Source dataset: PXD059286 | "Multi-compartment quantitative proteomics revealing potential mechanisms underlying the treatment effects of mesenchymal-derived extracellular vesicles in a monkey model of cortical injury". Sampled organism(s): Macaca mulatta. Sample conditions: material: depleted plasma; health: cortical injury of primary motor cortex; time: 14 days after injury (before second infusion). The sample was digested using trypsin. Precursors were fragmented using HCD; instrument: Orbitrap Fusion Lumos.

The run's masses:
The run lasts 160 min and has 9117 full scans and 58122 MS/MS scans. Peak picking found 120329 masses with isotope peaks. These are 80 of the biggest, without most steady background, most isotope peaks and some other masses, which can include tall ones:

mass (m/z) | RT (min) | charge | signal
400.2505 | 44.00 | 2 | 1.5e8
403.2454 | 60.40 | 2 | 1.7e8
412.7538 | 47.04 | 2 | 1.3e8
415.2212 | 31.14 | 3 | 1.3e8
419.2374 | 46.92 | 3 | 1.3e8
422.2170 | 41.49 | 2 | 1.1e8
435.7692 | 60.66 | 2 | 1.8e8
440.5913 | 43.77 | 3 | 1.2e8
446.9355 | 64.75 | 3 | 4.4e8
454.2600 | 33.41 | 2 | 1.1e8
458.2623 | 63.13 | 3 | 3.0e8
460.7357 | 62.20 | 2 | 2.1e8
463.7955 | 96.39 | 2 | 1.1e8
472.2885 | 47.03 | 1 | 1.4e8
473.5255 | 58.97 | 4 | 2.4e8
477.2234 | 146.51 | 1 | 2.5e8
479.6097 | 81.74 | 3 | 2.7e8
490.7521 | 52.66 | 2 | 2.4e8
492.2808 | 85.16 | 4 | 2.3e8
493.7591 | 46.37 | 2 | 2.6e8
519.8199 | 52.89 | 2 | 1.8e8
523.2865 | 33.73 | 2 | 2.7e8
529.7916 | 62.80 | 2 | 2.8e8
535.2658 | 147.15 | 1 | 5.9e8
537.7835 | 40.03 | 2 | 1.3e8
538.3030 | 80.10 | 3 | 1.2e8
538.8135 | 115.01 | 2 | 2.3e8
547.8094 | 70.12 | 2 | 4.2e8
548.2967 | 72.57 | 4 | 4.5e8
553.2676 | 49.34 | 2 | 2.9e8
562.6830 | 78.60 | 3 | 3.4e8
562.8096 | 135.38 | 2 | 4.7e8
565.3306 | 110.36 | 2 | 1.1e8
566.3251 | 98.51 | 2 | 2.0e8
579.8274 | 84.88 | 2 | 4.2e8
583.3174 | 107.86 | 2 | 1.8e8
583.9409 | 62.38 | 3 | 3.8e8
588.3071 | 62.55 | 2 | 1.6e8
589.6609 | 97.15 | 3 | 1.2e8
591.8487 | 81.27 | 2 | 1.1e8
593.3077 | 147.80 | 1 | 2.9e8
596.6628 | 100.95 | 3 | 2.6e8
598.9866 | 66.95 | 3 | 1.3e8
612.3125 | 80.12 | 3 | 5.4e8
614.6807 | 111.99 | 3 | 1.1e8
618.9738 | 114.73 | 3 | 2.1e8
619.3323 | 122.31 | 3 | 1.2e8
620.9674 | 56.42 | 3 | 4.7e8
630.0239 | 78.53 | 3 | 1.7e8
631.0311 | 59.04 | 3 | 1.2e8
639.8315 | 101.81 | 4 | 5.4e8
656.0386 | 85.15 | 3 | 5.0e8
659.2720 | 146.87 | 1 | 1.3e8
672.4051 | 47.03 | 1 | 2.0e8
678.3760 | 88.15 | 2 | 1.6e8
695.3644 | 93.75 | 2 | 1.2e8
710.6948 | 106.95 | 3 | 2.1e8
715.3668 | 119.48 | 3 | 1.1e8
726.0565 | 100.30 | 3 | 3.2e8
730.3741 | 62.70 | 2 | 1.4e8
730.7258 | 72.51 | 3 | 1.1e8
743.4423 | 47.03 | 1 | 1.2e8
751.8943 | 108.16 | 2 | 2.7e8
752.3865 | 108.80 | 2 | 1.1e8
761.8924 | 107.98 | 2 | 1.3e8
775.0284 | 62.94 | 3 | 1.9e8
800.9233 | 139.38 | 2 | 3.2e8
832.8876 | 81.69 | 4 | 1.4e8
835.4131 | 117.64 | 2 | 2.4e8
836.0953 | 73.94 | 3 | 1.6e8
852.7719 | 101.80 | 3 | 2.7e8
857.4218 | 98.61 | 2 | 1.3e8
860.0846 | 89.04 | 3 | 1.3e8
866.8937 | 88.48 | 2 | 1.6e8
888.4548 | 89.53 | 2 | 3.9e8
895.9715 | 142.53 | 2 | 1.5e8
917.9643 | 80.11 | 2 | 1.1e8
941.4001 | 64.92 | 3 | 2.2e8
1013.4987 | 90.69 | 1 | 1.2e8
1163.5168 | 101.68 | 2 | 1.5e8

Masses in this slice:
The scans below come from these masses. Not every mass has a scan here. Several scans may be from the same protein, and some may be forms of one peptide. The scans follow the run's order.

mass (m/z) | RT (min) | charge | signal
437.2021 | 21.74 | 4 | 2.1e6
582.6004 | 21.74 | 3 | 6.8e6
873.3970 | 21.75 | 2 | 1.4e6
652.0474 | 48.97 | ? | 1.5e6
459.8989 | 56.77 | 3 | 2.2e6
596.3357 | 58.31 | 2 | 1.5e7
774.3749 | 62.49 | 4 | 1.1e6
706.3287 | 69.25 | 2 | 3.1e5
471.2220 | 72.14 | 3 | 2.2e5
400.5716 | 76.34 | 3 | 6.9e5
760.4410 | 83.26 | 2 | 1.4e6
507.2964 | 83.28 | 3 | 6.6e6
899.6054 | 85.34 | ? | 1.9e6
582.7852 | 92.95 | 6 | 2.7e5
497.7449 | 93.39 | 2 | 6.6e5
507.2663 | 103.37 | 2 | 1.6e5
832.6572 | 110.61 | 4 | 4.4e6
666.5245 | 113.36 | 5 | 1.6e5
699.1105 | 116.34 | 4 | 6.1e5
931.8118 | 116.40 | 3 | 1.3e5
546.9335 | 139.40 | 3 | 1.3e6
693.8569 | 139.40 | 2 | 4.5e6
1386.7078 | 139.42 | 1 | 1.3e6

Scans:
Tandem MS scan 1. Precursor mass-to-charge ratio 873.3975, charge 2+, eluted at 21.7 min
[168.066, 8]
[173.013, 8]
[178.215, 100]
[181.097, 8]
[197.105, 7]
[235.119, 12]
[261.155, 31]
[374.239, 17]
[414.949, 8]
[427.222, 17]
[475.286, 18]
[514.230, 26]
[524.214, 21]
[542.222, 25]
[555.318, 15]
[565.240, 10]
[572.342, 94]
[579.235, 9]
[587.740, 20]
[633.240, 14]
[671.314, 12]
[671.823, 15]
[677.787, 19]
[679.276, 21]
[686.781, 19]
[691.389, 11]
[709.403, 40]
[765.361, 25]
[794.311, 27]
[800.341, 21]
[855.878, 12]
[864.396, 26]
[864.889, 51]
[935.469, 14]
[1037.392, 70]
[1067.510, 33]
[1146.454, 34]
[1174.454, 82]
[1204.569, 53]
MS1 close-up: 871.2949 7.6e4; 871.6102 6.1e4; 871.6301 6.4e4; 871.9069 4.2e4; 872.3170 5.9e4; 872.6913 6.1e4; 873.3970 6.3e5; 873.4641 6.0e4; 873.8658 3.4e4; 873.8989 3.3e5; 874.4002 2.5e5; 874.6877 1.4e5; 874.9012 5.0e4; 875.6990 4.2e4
Fragment assignments: 261.155 (y(2) +NK), 374.239 (y(3) +L), 475.286 (y(4) +T), 572.342 (y(5) +P), 709.403 (y(6) +H), 1067.510 (y(9) +DQD), 1204.569 (y(10) +H), 671.314 (y(11)^2 +H), 765.361 (y(13)^2 +TS), 542.222 (b(5)), 679.276 (b(6) +H), 794.311 (b(7) +D), 1037.392 (b(9) +QD), 1174.454 (b(10) +H), 587.740 (b(10)^2), 686.781 (b(12)^2 +PT), 800.341 (b(14)^2 +LN), 555.318 (y(5)-17), 691.389 (y(6)-18), 935.469 (y(8)-17), 524.214 (b(5)-18), 677.787 (b(12)-18^2), 1146.454 (a(10)), 864.396 (precursor-18^2), 864.889 (precursor-17^2), 235.119 (int HP)
Best match: TDTSHHDQDHPTLNK
Posterior probability: 0.99
Could also be: none close

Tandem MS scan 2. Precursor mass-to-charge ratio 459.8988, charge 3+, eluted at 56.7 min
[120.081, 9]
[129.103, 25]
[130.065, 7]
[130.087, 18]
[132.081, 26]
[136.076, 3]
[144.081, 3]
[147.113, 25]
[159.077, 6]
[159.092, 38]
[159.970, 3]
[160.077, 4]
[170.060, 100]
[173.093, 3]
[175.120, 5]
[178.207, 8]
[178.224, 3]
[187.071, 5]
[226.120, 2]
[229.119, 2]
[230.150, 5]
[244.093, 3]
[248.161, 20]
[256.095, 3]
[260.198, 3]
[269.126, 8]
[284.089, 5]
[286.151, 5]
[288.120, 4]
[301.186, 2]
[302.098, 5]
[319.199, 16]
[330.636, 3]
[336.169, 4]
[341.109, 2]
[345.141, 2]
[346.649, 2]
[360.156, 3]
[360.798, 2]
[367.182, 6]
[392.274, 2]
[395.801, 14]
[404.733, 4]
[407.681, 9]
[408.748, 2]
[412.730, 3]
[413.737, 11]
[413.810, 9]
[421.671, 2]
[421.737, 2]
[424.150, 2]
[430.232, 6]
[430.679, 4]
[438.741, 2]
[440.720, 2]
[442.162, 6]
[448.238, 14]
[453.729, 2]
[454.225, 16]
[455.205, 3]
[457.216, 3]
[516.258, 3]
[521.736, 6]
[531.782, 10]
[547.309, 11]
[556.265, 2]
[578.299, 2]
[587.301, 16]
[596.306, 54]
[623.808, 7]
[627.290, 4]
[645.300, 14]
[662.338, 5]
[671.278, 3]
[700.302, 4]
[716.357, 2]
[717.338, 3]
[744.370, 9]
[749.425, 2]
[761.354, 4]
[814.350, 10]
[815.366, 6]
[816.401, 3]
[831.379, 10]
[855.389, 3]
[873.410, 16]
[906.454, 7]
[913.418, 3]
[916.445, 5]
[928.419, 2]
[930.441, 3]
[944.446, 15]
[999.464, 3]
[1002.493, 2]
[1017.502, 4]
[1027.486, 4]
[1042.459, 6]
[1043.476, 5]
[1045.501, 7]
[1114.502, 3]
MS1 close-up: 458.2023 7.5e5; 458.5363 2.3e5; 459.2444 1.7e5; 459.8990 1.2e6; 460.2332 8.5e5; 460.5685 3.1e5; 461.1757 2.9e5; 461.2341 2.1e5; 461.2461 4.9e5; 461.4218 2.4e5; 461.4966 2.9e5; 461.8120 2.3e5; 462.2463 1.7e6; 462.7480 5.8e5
Fragment assignments: 147.113 (y(1) +K), 248.161 (y(2) +T), 319.199 (y(3) +A), 448.238 (y(4) +E), 547.309 (y(5) +V), 662.338 (y(6) +D), 906.454 (y(8) +PF), 453.729 (y(8)^2), 531.782 (y(9)^2 +R), 596.306 (y(10)^2 +E), 716.357 (b(5)), 831.379 (b(6) +D), 930.441 (b(7) +V), 129.103 (y(1)-18), 130.087 (y(1)-17), 230.150 (y(2)-18), 301.186 (y(3)-18), 430.232 (y(4)-18), 645.300 (y(6)-17), 587.301 (y(10)-18^2), 455.205 (b(3)-17), 814.350 (b(6)-17), 407.681 (b(6)-17^2), 913.418 (b(7)-17), 457.216 (b(7)-17^2), 1042.459 (b(8)-17), 521.736 (b(8)-17^2), 454.225 (precursor-17^3), 173.093 (int AT), 229.119 (int VE), 286.151 (int ER), 360.156 (int PFD), 516.258 (int RPFD), 120.081 (immonium F), 159.092 (immonium W)
Best match: WERPFDVEATK
Posterior probability: 0.99
Could also be: none close

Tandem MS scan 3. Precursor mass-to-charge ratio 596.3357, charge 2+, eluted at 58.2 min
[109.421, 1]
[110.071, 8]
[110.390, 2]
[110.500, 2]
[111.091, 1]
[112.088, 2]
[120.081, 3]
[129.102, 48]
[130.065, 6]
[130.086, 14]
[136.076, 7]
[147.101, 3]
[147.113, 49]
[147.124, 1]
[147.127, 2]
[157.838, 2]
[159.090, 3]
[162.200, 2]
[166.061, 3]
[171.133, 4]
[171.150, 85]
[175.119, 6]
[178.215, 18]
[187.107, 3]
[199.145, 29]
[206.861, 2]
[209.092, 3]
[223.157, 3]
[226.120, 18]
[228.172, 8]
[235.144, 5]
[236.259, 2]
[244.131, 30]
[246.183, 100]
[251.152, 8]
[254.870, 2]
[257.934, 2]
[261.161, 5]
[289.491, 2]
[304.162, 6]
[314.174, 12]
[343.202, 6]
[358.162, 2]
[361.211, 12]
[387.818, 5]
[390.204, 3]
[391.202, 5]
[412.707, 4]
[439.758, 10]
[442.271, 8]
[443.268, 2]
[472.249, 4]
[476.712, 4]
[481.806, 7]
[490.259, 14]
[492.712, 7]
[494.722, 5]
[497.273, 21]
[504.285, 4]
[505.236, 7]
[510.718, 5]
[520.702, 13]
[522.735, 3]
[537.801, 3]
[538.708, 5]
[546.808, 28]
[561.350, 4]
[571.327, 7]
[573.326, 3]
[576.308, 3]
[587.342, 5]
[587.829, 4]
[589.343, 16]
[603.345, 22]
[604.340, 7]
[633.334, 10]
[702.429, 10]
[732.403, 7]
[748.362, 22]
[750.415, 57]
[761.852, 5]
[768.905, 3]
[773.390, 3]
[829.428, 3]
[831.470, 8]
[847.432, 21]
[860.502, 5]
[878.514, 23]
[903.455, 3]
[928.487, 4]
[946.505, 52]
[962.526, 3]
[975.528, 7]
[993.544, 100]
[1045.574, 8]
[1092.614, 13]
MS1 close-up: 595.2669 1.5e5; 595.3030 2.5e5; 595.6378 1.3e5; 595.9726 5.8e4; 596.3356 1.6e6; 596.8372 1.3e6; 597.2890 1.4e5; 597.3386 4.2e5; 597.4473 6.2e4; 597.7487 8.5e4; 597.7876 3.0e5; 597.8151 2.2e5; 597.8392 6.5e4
Fragment assignments: 147.113 (y(1) +K), 246.183 (y(2) +V), 361.211 (y(3) +D), 490.259 (y(4) +E), 603.345 (y(5) +L), 750.415 (y(6) +F), 878.514 (y(7) +K), 439.758 (y(7)^2), 993.544 (y(8) +D), 497.273 (y(8)^2), 1092.614 (y(9) +V), 546.808 (y(9)^2), 199.145 (b(2) +VV), 314.174 (b(3) +D), 442.271 (b(4) +K), 589.343 (b(5) +F), 702.429 (b(6) +L), 831.470 (b(7) +E), 946.505 (b(8) +D), 1045.574 (b(9) +V), 130.086 (y(1)-17), 228.172 (y(2)-18), 343.202 (y(3)-18), 472.249 (y(4)-18), 732.403 (y(6)-18), 860.502 (y(7)-18), 975.528 (y(8)-18), 537.801 (y(9)-18^2), 571.327 (b(5)-18), 928.487 (b(8)-18), 171.150 (a(2)), 561.350 (a(5)), 587.342 (precursor-18^2), 587.829 (precursor-17^2), 244.131 (int DK), 261.161 (int FL), 391.202 (int DKF), 504.285 (int DKFL), 505.236 (int FLED), 120.081 (immonium F)
Best match: VVDKFLEDVK
Posterior probability: 0.99
Could also be: none close

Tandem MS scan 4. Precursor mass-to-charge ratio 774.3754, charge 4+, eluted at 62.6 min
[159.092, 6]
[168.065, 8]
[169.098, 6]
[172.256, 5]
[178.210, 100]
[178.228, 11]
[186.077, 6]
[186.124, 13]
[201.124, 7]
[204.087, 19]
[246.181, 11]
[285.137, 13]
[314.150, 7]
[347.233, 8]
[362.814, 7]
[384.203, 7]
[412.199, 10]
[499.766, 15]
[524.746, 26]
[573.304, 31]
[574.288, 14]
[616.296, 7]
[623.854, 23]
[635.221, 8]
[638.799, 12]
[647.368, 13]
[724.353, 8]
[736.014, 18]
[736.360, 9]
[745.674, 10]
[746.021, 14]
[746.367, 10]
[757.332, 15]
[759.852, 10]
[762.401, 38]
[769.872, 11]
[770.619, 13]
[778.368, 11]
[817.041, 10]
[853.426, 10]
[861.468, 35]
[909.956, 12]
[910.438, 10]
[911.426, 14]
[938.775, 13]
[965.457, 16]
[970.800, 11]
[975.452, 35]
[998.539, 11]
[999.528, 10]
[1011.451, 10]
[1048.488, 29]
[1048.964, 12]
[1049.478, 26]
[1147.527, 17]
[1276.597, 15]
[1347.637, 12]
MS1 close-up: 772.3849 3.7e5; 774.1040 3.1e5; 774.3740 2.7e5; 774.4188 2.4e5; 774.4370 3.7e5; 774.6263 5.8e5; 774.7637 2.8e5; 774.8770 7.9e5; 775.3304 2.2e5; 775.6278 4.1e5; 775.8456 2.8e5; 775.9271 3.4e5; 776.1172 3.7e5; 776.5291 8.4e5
Fragment assignments: 246.181 (y(2) +VK), 347.233 (y(3) +T), 647.368 (y(6) +QAT), 762.401 (y(7) +D), 861.468 (y(8) +V), 998.539 (y(9) +H), 499.766 (y(9)^2), 573.304 (y(10)^2 +F), 759.852 (y(13)^2 +EED), 909.956 (y(16)^2 +ATK), 186.124 (b(2) +GK), 1048.488 (b(8)), 524.746 (b(8)^2), 574.288 (b(9)^2 +V), 1276.597 (b(10) +E), 638.799 (b(10)^2), 1347.637 (b(11) +A), 853.426 (b(14)^2 +TKE), 975.452 (b(16)^2 +ED), 1048.964 (b(17)^2 +F), 778.368 (b(19)^3 +HV), 965.457 (y(17)-18^2), 169.098 (b(2)-17), 769.872 (precursor-18^4), 201.124 (int TV), 285.137 (int FH), 384.203 (int FHV), 159.092 (immonium W)
Best match: GKW(diox)ERPFDVEATKEEDFHVDQATTVK
Posterior probability: 0.80
Could also be: none close

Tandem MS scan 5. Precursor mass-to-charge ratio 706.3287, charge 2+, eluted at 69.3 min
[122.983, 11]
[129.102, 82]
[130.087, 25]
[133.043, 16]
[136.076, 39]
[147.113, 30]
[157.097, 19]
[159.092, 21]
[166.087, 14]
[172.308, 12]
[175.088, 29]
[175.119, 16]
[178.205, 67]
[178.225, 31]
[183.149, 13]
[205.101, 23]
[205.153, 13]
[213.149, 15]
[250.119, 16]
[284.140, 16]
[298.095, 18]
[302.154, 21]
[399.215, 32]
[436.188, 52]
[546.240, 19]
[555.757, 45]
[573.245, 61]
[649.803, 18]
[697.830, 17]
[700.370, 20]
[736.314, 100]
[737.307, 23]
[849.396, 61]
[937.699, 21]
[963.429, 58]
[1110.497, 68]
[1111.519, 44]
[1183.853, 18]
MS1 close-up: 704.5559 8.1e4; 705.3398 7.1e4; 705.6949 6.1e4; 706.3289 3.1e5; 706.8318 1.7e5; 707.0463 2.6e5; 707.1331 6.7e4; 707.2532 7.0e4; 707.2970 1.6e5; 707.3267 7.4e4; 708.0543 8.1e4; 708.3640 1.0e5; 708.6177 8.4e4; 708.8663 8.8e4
Fragment assignments: 147.113 (y(1) +K), 436.188 (y(3) +C(cam)E), 573.245 (y(4) +H), 736.314 (y(5) +Y), 849.396 (y(6) +I), 963.429 (y(7) +N), 1110.497 (y(8) +F), 555.757 (y(8)^2), 302.154 (b(3) +LGM), 129.102 (y(1)-18), 130.087 (y(1)-17), 284.140 (b(3)-18), 546.240 (b(5)-17), 298.095 (int HC(cam)), 133.043 (immonium C(cam)), 136.076 (immonium Y)
Best match: LGMFNIYHC(cam)EK
Posterior probability: 0.99
Could also be: none close

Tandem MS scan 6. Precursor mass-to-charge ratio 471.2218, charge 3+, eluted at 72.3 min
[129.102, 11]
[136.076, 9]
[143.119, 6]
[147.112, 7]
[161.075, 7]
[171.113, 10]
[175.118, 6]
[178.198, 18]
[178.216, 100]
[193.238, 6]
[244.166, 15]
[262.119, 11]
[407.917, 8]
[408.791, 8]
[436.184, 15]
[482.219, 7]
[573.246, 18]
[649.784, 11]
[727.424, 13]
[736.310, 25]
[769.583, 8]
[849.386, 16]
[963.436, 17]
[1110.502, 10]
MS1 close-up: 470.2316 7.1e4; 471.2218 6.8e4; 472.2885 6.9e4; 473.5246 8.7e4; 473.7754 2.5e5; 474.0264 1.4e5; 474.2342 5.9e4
Same neutral mass as scan 5, at another charge, but 3 min later. Shared peaks include that scan's y(1), y(3), y(4), y(5), y(6), y(7) and y(8).
Fragment assignments: 147.112 (y(1) +K), 436.184 (y(3) +C(cam)E), 573.246 (y(4) +H), 736.310 (y(5) +Y), 849.386 (y(6) +I), 963.436 (y(7) +N), 482.219 (y(7)^2), 1110.502 (y(8) +F), 649.784 (y(10)^2 +GM), 171.113 (b(2) +LG), 129.102 (y(1)-18), 143.119 (a(2)), 262.119 (int FN), 136.076 (immonium Y)
Best match: LGMFNIYHC(cam)EK
Posterior probability: 0.99
Could also be: none close

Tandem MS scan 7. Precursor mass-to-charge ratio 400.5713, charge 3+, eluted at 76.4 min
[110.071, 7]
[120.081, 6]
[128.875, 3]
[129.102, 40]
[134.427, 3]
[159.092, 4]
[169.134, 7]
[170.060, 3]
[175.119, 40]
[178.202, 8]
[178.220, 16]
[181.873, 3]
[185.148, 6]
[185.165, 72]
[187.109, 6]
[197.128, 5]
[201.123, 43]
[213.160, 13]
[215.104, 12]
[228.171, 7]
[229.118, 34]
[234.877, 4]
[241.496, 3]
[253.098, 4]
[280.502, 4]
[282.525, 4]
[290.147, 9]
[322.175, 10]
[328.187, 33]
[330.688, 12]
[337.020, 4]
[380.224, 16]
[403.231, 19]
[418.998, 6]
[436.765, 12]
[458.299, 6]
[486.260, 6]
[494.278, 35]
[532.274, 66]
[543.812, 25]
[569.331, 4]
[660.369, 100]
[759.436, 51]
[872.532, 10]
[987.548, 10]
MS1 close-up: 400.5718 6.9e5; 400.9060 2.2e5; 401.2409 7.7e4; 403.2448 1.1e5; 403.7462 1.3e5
Fragment assignments: 175.119 (y(1) +R), 290.147 (y(2) +D), 403.231 (y(3) +L), 532.274 (y(4) +E), 660.369 (y(5) +K), 330.688 (y(5)^2), 759.436 (y(6) +V), 380.224 (y(6)^2), 436.765 (y(7)^2 +L), 987.548 (y(8) +D), 494.278 (y(8)^2), 543.812 (y(9)^2 +V), 213.160 (b(2) +IV), 328.187 (b(3) +D), 322.175 (y(5)-17^2), 185.165 (a(2)), 187.109 (int VD-28), 201.123 (int DL-28), 215.104 (int VD), 228.171 (int VK), 229.118 (int DL), 486.260 (int KELD)
Best match: IVDLVKELDR
Posterior probability: 0.99
Could also be: none close

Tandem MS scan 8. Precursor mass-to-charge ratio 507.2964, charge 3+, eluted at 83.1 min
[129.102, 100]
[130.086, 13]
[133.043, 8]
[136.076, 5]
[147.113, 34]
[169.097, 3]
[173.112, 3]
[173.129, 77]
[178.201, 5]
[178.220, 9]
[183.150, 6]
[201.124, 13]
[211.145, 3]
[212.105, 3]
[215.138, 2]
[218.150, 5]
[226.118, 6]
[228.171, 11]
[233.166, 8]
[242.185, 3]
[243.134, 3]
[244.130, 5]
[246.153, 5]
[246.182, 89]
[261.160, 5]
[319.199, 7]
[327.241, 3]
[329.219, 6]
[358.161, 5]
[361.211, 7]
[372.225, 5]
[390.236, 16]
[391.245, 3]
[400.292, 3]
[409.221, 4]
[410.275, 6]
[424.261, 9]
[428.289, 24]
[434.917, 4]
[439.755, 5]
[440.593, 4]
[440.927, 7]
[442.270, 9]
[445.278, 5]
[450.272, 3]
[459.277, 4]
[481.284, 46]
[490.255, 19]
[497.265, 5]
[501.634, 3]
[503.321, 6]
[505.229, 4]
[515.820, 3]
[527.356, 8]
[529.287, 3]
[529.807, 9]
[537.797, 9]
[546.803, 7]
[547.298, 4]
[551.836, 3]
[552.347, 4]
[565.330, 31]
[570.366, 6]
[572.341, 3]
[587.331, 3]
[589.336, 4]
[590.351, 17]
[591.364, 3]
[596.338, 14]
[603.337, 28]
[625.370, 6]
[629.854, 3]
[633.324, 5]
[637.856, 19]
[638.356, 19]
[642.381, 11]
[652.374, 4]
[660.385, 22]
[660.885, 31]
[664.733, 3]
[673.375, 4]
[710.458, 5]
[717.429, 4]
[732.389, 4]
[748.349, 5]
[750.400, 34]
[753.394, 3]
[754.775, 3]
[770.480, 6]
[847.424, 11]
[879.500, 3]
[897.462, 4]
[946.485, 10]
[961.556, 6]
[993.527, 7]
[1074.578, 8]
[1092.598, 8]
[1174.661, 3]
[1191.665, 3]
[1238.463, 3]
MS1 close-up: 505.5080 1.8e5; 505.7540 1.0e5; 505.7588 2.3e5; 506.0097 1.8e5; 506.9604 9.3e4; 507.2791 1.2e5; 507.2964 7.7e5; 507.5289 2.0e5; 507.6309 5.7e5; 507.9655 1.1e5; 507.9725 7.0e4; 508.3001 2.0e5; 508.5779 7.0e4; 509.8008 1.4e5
Against scan 3, this peptide measures about 328.21 Da heavier. The peaks in common include scan 3's y(4), y(5), y(6), y(7)^2, y(8), y(8)^2, y(9) and y(9)^2. Moved by the same mass: scan 3's b(2) to 527.356 (b(5) here), b(3) to 642.381 (b(6) here), b(4) to 770.480 (b(7) here).
Fragment assignments: 147.113 (y(1) +K), 246.182 (y(2) +V), 361.211 (y(3) +D), 490.255 (y(4) +E), 603.337 (y(5) +L), 750.400 (y(6) +F), 439.755 (y(7)^2 +K), 993.527 (y(8) +D), 497.265 (y(8)^2), 1092.598 (y(9) +V), 546.803 (y(9)^2), 1191.665 (y(10) +V), 596.338 (y(10)^2), 660.385 (y(11)^2 +K), 440.593 (y(11)^3), 201.124 (b(2) +SL), 329.219 (b(3) +K), 428.289 (b(4) +V), 527.356 (b(5) +V), 642.381 (b(6) +D), 770.480 (b(7) +K), 459.277 (b(8)^2 +F), 515.820 (b(9)^2 +L), 637.856 (b(11)^2 +ED), 129.102 (y(1)-18), 130.086 (y(1)-17), 228.171 (y(2)-18), 732.389 (y(6)-18), 1074.578 (y(9)-18), 537.797 (y(9)-18^2), 587.331 (y(10)-18^2), 410.275 (b(4)-18), 450.272 (b(8)-18^2), 173.129 (a(2)), 400.292 (a(4)), 215.138 (int LE-28), 233.166 (int FL-28), 242.185 (int LK), 243.134 (int LE), 244.130 (int DK), 261.160 (int FL), 327.241 (int KVV), 358.161 (int LED), 442.270 (int KVVD), 505.229 (int FLED), 638.356 (b(11)^2 isotope), 660.885 (y(11)^2 isotope)
Best match: SLKVVDKFLEDVK
Posterior probability: 0.99
Could also be: none close
Another precursor seems to contribute: VRVELLHNPAFC(cam)SLATAK [z=4] - 218.150 (y(2)), 319.199 (y(3)), 390.236 (y(4)), 503.321 (y(5)), 590.351 (y(6)), 710.458 (b(6)), 961.556 (b(8))

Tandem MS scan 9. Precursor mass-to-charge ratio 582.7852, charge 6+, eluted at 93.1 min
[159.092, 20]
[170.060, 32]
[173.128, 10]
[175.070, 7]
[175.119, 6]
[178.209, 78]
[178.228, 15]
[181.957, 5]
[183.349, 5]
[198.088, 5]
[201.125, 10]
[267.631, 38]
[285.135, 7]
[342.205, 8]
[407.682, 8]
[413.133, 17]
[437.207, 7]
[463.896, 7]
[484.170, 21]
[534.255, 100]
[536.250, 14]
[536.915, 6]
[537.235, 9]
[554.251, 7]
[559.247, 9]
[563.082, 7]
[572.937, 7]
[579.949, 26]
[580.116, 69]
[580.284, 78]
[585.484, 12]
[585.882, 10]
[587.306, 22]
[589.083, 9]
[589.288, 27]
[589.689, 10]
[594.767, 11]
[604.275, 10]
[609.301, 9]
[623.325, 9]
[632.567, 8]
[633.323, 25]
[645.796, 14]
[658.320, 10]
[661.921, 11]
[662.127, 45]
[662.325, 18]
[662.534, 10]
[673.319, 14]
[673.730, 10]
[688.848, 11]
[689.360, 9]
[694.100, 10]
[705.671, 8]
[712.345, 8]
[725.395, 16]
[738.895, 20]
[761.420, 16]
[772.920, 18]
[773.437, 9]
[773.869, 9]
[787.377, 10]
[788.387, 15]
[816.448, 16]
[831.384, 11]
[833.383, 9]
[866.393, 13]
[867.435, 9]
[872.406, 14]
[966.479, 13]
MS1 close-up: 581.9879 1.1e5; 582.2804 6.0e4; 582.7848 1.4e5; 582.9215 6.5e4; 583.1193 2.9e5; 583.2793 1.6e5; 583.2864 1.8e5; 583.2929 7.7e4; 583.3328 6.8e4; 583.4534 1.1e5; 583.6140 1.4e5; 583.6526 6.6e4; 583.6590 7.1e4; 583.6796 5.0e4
Fragment assignments: 175.119 (y(1) +R), 437.207 (y(3) +MM), 534.255 (y(4) +P), 267.631 (y(4)^2), 633.323 (y(5) +V), 761.420 (y(6) +K), 587.306 (y(15)^3), 831.384 (b(6)), 407.682 (b(6)-17^2), 579.949 (precursor-17^6), 159.092 (immonium W), 580.116 (precursor-17^6 isotope), 580.284 (precursor-17^6 2nd isotope)
Best match: WERPFDVEATKEEDFHVDQATTVKVPMMR
Posterior probability: 0.90
Could also be: none close

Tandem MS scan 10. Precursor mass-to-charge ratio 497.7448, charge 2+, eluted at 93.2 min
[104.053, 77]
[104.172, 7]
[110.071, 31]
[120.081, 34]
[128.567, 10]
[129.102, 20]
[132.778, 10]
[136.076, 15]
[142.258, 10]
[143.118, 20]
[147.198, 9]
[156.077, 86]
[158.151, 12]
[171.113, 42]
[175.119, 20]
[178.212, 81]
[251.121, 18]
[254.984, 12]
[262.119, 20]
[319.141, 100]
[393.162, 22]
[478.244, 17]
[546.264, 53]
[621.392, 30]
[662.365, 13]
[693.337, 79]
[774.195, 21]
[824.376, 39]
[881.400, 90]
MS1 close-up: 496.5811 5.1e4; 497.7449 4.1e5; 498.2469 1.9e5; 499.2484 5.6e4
Compared with scan 5, this peptide measures about 417.17 Da lighter. Shifted by that mass: that scan's y(4) to 156.077 (y(1) here), y(5) to 319.141 (y(2) here), y(7) to 546.264 (y(4) here), y(8) to 693.337 (y(5) here).
Fragment assignments: 156.077 (y(1) +H), 319.141 (y(2) +Y), 546.264 (y(4) +NI), 693.337 (y(5) +F), 824.376 (y(6) +M), 881.400 (y(7) +G), 171.113 (b(2) +LG), 143.118 (a(2)), 262.119 (int FN), 393.162 (int MFN), 104.053 (immonium M), 110.071 (immonium H), 120.081 (immonium F), 136.076 (immonium Y)
Best match: LGMFNIYH
Posterior probability: 0.99
Could also be: none close

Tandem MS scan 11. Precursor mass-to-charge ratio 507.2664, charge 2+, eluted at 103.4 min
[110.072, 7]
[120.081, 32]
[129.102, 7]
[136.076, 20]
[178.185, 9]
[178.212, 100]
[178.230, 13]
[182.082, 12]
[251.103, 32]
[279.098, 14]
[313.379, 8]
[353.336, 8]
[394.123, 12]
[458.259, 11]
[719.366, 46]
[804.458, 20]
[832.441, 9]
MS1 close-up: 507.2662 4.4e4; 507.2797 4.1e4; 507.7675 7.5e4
Fragment assignments: 182.082 (y(1) +Y), 458.259 (b(4)), 719.366 (b(6) +FN), 832.441 (b(7) +I), 804.458 (a(7)), 120.081 (immonium F), 136.076 (immonium Y)
Best match: RLGMFNIY
Posterior probability: 0.65
Could also be: none close

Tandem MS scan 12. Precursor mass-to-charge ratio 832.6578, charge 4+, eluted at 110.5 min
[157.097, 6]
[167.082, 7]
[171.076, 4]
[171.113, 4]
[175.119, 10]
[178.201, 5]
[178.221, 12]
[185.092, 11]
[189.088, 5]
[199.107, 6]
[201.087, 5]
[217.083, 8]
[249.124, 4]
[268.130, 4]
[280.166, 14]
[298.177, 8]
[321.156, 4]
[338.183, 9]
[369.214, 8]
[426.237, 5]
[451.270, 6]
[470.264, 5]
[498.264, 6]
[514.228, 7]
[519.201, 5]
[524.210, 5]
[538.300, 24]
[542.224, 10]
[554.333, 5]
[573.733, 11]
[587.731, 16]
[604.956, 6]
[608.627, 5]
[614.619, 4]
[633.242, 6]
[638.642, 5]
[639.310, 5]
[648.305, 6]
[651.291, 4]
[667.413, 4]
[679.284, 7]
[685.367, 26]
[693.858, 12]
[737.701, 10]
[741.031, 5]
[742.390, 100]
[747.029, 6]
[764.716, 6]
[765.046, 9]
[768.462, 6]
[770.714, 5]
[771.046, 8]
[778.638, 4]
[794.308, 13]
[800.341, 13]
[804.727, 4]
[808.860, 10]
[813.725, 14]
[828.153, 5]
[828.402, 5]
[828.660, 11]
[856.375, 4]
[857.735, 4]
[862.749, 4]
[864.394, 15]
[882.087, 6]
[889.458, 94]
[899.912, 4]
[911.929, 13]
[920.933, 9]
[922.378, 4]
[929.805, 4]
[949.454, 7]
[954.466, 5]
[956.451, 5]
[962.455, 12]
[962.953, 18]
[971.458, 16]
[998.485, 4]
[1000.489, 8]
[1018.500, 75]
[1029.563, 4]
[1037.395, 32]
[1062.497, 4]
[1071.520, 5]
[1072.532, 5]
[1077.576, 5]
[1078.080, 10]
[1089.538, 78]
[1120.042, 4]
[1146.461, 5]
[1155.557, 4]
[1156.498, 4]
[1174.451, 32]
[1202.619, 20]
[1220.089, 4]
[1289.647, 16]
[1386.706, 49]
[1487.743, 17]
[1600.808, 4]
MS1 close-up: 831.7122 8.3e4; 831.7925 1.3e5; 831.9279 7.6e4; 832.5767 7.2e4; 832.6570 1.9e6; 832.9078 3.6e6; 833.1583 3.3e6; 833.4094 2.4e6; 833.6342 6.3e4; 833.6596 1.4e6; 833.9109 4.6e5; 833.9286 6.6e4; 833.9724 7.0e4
Compared with scan 1, the neutral mass is about 1581.82 Da heavier. Shared peaks include scan 1's b(5), b(6), b(7), b(9), b(10), b(10)^2 and b(14)^2.
Fragment assignments: 175.119 (y(1) +R), 338.183 (y(2) +Y), 451.270 (y(3) +L), 538.300 (y(4) +S), 685.367 (y(5) +F), 742.390 (y(6) +G), 889.458 (y(7) +F), 1018.500 (y(8) +E), 1089.538 (y(9) +A), 1202.619 (y(10) +L), 1289.647 (y(11) +S), 1386.706 (y(12) +P), 693.858 (y(12)^2), 1487.743 (y(13) +T), 1077.576 (y(19)^2), 778.638 (y(27)^4), 217.083 (b(2) +TD), 542.224 (b(5) +TSH), 679.284 (b(6) +H), 794.308 (b(7) +D), 922.378 (b(8) +Q), 1037.395 (b(9) +D), 519.201 (b(9)^2), 1174.451 (b(10) +H), 587.731 (b(10)^2), 800.341 (b(14)^2), 864.394 (b(15)^2 +K), 920.933 (b(16)^2 +I), 971.458 (b(17)^2 +T), 1120.042 (b(20)^2 +PSL), 747.029 (b(20)^3), 1155.557 (b(21)^2 +A), 770.714 (b(21)^3), 1220.089 (b(22)^2 +E), 813.725 (b(22)^3), 862.749 (b(23)^3 +F), 321.156 (y(2)-17), 1000.489 (y(8)-18), 1071.520 (y(9)-18), 524.210 (b(5)-18), 911.929 (b(16)-18^2), 962.455 (b(17)-18^2), 962.953 (b(17)-17^2), 189.088 (a(2)), 514.228 (a(5)), 1146.461 (a(10)), 828.153 (precursor-18^4), 828.402 (precursor-17^4), 157.097 (int PS-28), 167.082 (int PS-18), 171.113 (int PT-28), 185.092 (int PS), 199.107 (int PT), 201.087 (int AE), 280.166 (int PSL-18), 298.177 (int PSL), 369.214 (int PSLA), 426.237 (int PTLN), 554.333 (int PTLNK), 667.413 (int PTLNKI), 771.046 (b(21)^3 isotope), 828.660 (precursor-17^4 isotope), 1072.532 (y(9)-18 isotope), 1078.080 (y(19)^2 isotope)
Best match: TDTSHHDQDHPTLNKITPSLAEFGFSLYR
Posterior probability: 0.99
Could also be: none close

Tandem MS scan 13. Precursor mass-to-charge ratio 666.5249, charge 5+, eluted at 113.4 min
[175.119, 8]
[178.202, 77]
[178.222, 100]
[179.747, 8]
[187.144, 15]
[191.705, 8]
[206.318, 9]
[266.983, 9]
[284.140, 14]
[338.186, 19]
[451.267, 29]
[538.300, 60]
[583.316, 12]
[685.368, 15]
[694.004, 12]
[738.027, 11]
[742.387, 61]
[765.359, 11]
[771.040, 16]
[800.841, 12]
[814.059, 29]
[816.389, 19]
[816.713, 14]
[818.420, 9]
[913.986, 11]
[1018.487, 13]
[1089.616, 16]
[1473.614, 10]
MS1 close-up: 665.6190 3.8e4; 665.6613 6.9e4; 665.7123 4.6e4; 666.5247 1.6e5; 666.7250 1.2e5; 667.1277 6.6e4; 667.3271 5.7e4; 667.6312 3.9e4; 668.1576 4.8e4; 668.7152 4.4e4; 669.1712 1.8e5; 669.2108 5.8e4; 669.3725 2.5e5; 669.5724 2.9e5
Against scan 12, the neutral mass is about 0.99 Da heavier. The peaks in common include that scan's y(1), y(2), y(3), y(4), y(5), y(6) and y(8). Moved by the same mass, divided by the ion's charge: scan 12's b(14)^2 to 800.841, b(21)^3 to 771.040, b(22)^3 to 814.059.
Fragment assignments: 175.119 (y(1) +R), 338.186 (y(2) +Y), 451.267 (y(3) +L), 538.300 (y(4) +S), 685.368 (y(5) +F), 742.387 (y(6) +G), 1018.487 (y(8) +EF), 800.841 (b(14)^2), 771.040 (b(21)^3), 814.059 (b(22)^3 +E), 913.986 (y(16)-17^2)
Best match: TDTSHHDQDHPTLN(deam)KITPSLAEFGFSLYR
Posterior probability: 0.70
Could also be: TDTSHHDQ(deam)DHPTLNKITPSLAEFGFSLYR (0.10)
The fragments leave the site open.

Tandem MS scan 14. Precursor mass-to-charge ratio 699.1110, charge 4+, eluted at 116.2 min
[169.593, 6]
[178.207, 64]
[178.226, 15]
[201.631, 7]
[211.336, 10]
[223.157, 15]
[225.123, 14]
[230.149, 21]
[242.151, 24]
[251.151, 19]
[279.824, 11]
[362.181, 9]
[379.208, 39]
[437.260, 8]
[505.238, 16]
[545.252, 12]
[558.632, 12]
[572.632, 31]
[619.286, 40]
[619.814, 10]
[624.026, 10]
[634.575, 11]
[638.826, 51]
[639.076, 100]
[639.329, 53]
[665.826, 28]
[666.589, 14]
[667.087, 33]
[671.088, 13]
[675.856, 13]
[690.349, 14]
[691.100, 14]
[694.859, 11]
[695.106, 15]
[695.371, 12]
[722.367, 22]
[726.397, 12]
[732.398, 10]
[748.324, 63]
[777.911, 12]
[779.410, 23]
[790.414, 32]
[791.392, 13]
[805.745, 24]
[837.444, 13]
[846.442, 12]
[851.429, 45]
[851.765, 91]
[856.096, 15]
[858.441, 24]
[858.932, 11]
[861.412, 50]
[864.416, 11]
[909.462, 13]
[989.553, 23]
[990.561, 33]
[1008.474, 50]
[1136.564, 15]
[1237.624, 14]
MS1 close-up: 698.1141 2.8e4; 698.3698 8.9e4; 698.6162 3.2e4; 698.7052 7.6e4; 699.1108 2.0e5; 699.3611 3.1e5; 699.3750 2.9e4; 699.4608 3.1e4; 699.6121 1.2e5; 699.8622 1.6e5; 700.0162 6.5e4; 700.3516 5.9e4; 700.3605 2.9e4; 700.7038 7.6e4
Fragment assignments: 505.238 (y(4)), 619.286 (y(5) +N), 748.324 (y(6) +E), 861.412 (y(7) +L), 1008.474 (y(8) +F), 1136.564 (y(9) +K), 1237.624 (y(10) +T), 675.856 (y(11)^2 +I), 732.398 (y(12)^2 +I), 858.441 (y(14)^2 +HD), 572.632 (y(14)^3), 805.745 (y(20)^3), 851.429 (y(21)^3 +H), 638.826 (y(21)^4), 242.151 (b(2) +LQ), 379.208 (b(3) +H), 864.416 (b(7)), 665.826 (b(11)^2), 722.367 (b(12)^2 +I), 225.123 (b(2)-17), 362.181 (b(3)-17), 694.859 (precursor-17^4), 639.076 (y(21)^4 isotope), 639.329 (y(21)^4 2nd isotope), 695.106 (precursor-17^4 isotope), 851.765 (y(21)^3 isotope)
Best match: LQHLENELTHDIITKFLENENSR
Posterior probability: 0.99
Could also be: none close

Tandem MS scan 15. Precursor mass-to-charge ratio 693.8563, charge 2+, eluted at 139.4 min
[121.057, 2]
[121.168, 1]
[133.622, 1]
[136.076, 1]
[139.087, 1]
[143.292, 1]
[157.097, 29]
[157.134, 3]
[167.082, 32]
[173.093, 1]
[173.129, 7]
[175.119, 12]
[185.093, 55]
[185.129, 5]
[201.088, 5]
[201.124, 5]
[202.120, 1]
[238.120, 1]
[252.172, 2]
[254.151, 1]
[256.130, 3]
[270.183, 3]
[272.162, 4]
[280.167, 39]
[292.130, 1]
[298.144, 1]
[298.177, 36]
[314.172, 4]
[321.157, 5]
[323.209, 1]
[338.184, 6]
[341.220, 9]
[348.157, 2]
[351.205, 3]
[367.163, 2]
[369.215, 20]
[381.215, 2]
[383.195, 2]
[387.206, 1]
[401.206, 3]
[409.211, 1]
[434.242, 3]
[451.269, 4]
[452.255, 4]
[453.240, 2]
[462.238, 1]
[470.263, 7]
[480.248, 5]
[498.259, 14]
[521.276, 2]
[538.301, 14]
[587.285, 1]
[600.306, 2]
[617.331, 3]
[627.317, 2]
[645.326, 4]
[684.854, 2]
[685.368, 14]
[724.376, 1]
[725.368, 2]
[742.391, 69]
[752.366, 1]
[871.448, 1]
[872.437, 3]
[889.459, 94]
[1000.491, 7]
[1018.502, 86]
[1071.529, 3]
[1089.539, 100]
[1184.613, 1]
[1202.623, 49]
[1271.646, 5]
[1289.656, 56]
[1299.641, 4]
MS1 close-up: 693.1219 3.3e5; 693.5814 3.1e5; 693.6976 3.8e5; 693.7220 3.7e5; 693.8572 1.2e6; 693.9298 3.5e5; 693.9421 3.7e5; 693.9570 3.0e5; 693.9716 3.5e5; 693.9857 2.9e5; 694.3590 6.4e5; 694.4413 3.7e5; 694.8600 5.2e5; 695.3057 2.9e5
Relative to scan 12, the neutral mass is about 1940.90 Da lighter. Shared peaks include that scan's y(4), y(5), y(6), y(7), y(8), y(9), y(10) and y(11).
Fragment assignments: 175.119 (y(1) +R), 338.184 (y(2) +Y), 451.269 (y(3) +L), 538.301 (y(4) +S), 685.368 (y(5) +F), 742.391 (y(6) +G), 889.459 (y(7) +F), 1018.502 (y(8) +E), 1089.539 (y(9) +A), 1202.623 (y(10) +L), 1289.656 (y(11) +S), 185.093 (b(2) +PS), 298.177 (b(3) +L), 369.215 (b(4) +A), 498.259 (b(5) +E), 645.326 (b(6) +F), 321.157 (y(2)-17), 434.242 (y(3)-17), 521.276 (y(4)-17), 724.376 (y(6)-18), 725.368 (y(6)-17), 871.448 (y(7)-18), 872.437 (y(7)-17), 1000.491 (y(8)-18), 1071.529 (y(9)-18), 1184.613 (y(10)-18), 1271.646 (y(11)-18), 167.082 (b(2)-18), 280.167 (b(3)-18), 351.205 (b(4)-18), 480.248 (b(5)-18), 627.317 (b(6)-18), 157.097 (a(2)), 270.183 (a(3)), 341.220 (a(4)), 470.263 (a(5)), 617.331 (a(6)), 684.854 (precursor-18^2), 157.134 (int LA-28), 173.093 (int AE-28), 173.129 (int SL-28), 185.129 (int LA), 201.088 (int AE), 201.124 (int SL), 254.151 (int SLA-18), 272.162 (int SLA), 292.130 (int GFS), 314.172 (int LAE), 348.157 (int AEF), 401.206 (int SLAE), 136.076 (immonium Y)
Best match: PSLAEFGFSLYR
Posterior probability: 0.99
Could also be: none close

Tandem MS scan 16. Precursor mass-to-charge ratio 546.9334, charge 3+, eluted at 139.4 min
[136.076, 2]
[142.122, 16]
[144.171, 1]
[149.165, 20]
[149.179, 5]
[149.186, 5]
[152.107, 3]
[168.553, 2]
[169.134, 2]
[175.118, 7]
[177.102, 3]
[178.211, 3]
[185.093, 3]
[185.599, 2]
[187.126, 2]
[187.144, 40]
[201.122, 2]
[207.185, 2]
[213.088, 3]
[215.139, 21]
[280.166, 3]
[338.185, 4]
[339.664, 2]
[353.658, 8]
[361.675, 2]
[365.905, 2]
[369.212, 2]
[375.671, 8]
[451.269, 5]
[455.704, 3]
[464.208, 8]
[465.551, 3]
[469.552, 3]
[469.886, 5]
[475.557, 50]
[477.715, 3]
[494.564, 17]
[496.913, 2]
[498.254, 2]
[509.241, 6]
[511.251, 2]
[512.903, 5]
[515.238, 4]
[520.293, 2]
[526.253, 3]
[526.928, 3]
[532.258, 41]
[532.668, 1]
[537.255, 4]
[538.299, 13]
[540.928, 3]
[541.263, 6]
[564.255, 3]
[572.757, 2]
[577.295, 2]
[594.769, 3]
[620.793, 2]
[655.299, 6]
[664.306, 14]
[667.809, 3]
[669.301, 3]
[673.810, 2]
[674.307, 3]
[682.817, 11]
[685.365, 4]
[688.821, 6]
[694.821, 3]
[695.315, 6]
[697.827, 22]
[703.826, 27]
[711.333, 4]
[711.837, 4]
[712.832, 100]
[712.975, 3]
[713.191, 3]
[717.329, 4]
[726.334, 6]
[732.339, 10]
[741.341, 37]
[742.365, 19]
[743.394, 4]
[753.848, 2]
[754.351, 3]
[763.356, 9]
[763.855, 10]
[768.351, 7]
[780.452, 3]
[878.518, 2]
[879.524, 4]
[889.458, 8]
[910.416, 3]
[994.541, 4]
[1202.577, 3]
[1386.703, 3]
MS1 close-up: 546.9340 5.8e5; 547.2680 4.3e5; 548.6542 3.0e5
Compared with scan 15, this peptide measures about 252.08 Da heavier. The two peak together, so the shorter may have broken off the longer in the ion source. Shared peaks include that scan's y(1), y(2), y(3), y(4), y(5) and y(7).
Fragment assignments: 175.118 (y(1) +R), 338.185 (y(2) +Y), 451.269 (y(3) +L), 538.299 (y(4) +S), 685.365 (y(5) +F), 889.458 (y(7) +FG), 564.255 (y(9)^2 +AE(ca)), 620.793 (y(10)^2 +L), 664.306 (y(11)^2 +S), 712.832 (y(12)^2 +P), 475.557 (y(12)^3), 763.356 (y(13)^2 +T), 509.241 (y(13)^3), 215.139 (b(2) +IT), 520.293 (y(4)-18), 655.299 (y(11)-18^2), 703.826 (y(12)-18^2), 754.351 (y(13)-18^2), 187.144 (a(2)), 540.928 (precursor-18^3), 541.263 (precursor-17^3), 369.212 (int PSLA), 136.076 (immonium Y), 763.855 (y(13)^2 isotope)
Best match: ITPSLAEFGFSLYR plus a calcium ion in place of two protons (+37.947 Da), site not determined
Posterior probability: 0.90
Could also be: none close

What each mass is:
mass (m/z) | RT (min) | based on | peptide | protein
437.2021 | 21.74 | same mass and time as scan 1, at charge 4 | TDTSHHDQDHPTLNK | SERPINA1
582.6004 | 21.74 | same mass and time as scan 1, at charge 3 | TDTSHHDQDHPTLNK | SERPINA1
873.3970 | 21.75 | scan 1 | TDTSHHDQDHPTLNK | SERPINA1
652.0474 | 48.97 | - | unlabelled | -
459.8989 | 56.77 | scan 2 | WERPFDVEATK | SERPINA1
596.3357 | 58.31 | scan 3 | VVDKFLEDVK | SERPINA1
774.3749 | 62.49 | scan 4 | GKW(diox)ERPFDVEATKEEDFHVDQATTVK (uncertain) | SERPINA1, if the peptide is right
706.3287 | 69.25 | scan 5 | LGMFNIYHC(cam)EK | SERPINA1
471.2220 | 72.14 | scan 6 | LGMFNIYHC(cam)EK | SERPINA1
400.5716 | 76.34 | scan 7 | IVDLVKELDR | SERPINA1
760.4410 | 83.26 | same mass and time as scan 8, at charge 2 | SLKVVDKFLEDVK | SERPINA1
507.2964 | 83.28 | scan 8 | SLKVVDKFLEDVK | SERPINA1
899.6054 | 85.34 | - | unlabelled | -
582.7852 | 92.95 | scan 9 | WERPFDVEATKEEDFHVDQATTVKVPMMR | SERPINA1
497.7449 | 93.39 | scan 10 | LGMFNIYH | SERPINA1
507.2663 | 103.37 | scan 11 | RLGMFNIY (uncertain) | SERPINA1, if the peptide is right
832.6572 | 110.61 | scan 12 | TDTSHHDQDHPTLNKITPSLAEFGFSLYR | SERPINA1
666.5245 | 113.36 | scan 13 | TDTSHHDQDHPTLN(deam)KITPSLAEFGFSLYR (site uncertain) | SERPINA1
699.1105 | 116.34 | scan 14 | LQHLENELTHDIITKFLENENSR | SERPINA1
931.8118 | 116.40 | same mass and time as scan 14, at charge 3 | LQHLENELTHDIITKFLENENSR | SERPINA1
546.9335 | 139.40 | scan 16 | ITPSLAEFGFSLYR plus a calcium ion in place of two protons (+37.947 Da), site not determined | SERPINA1
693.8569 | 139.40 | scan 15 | PSLAEFGFSLYR | SERPINA1
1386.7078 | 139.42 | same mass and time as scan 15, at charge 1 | PSLAEFGFSLYR | SERPINA1

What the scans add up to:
- Scans 1, 2, 3, 5, 6, 7, 8, 9, 10, 12, 13, 14, 15 and 16: 12 peptides of Alpha-1-antitrypsin (SERPINA1, F6U0C8). These scans cover residues 75-103, 187-199, 233-242, 258-286, 288-298 and 324-346 of its 458 residues. Scans 4 and 11 may belong here too.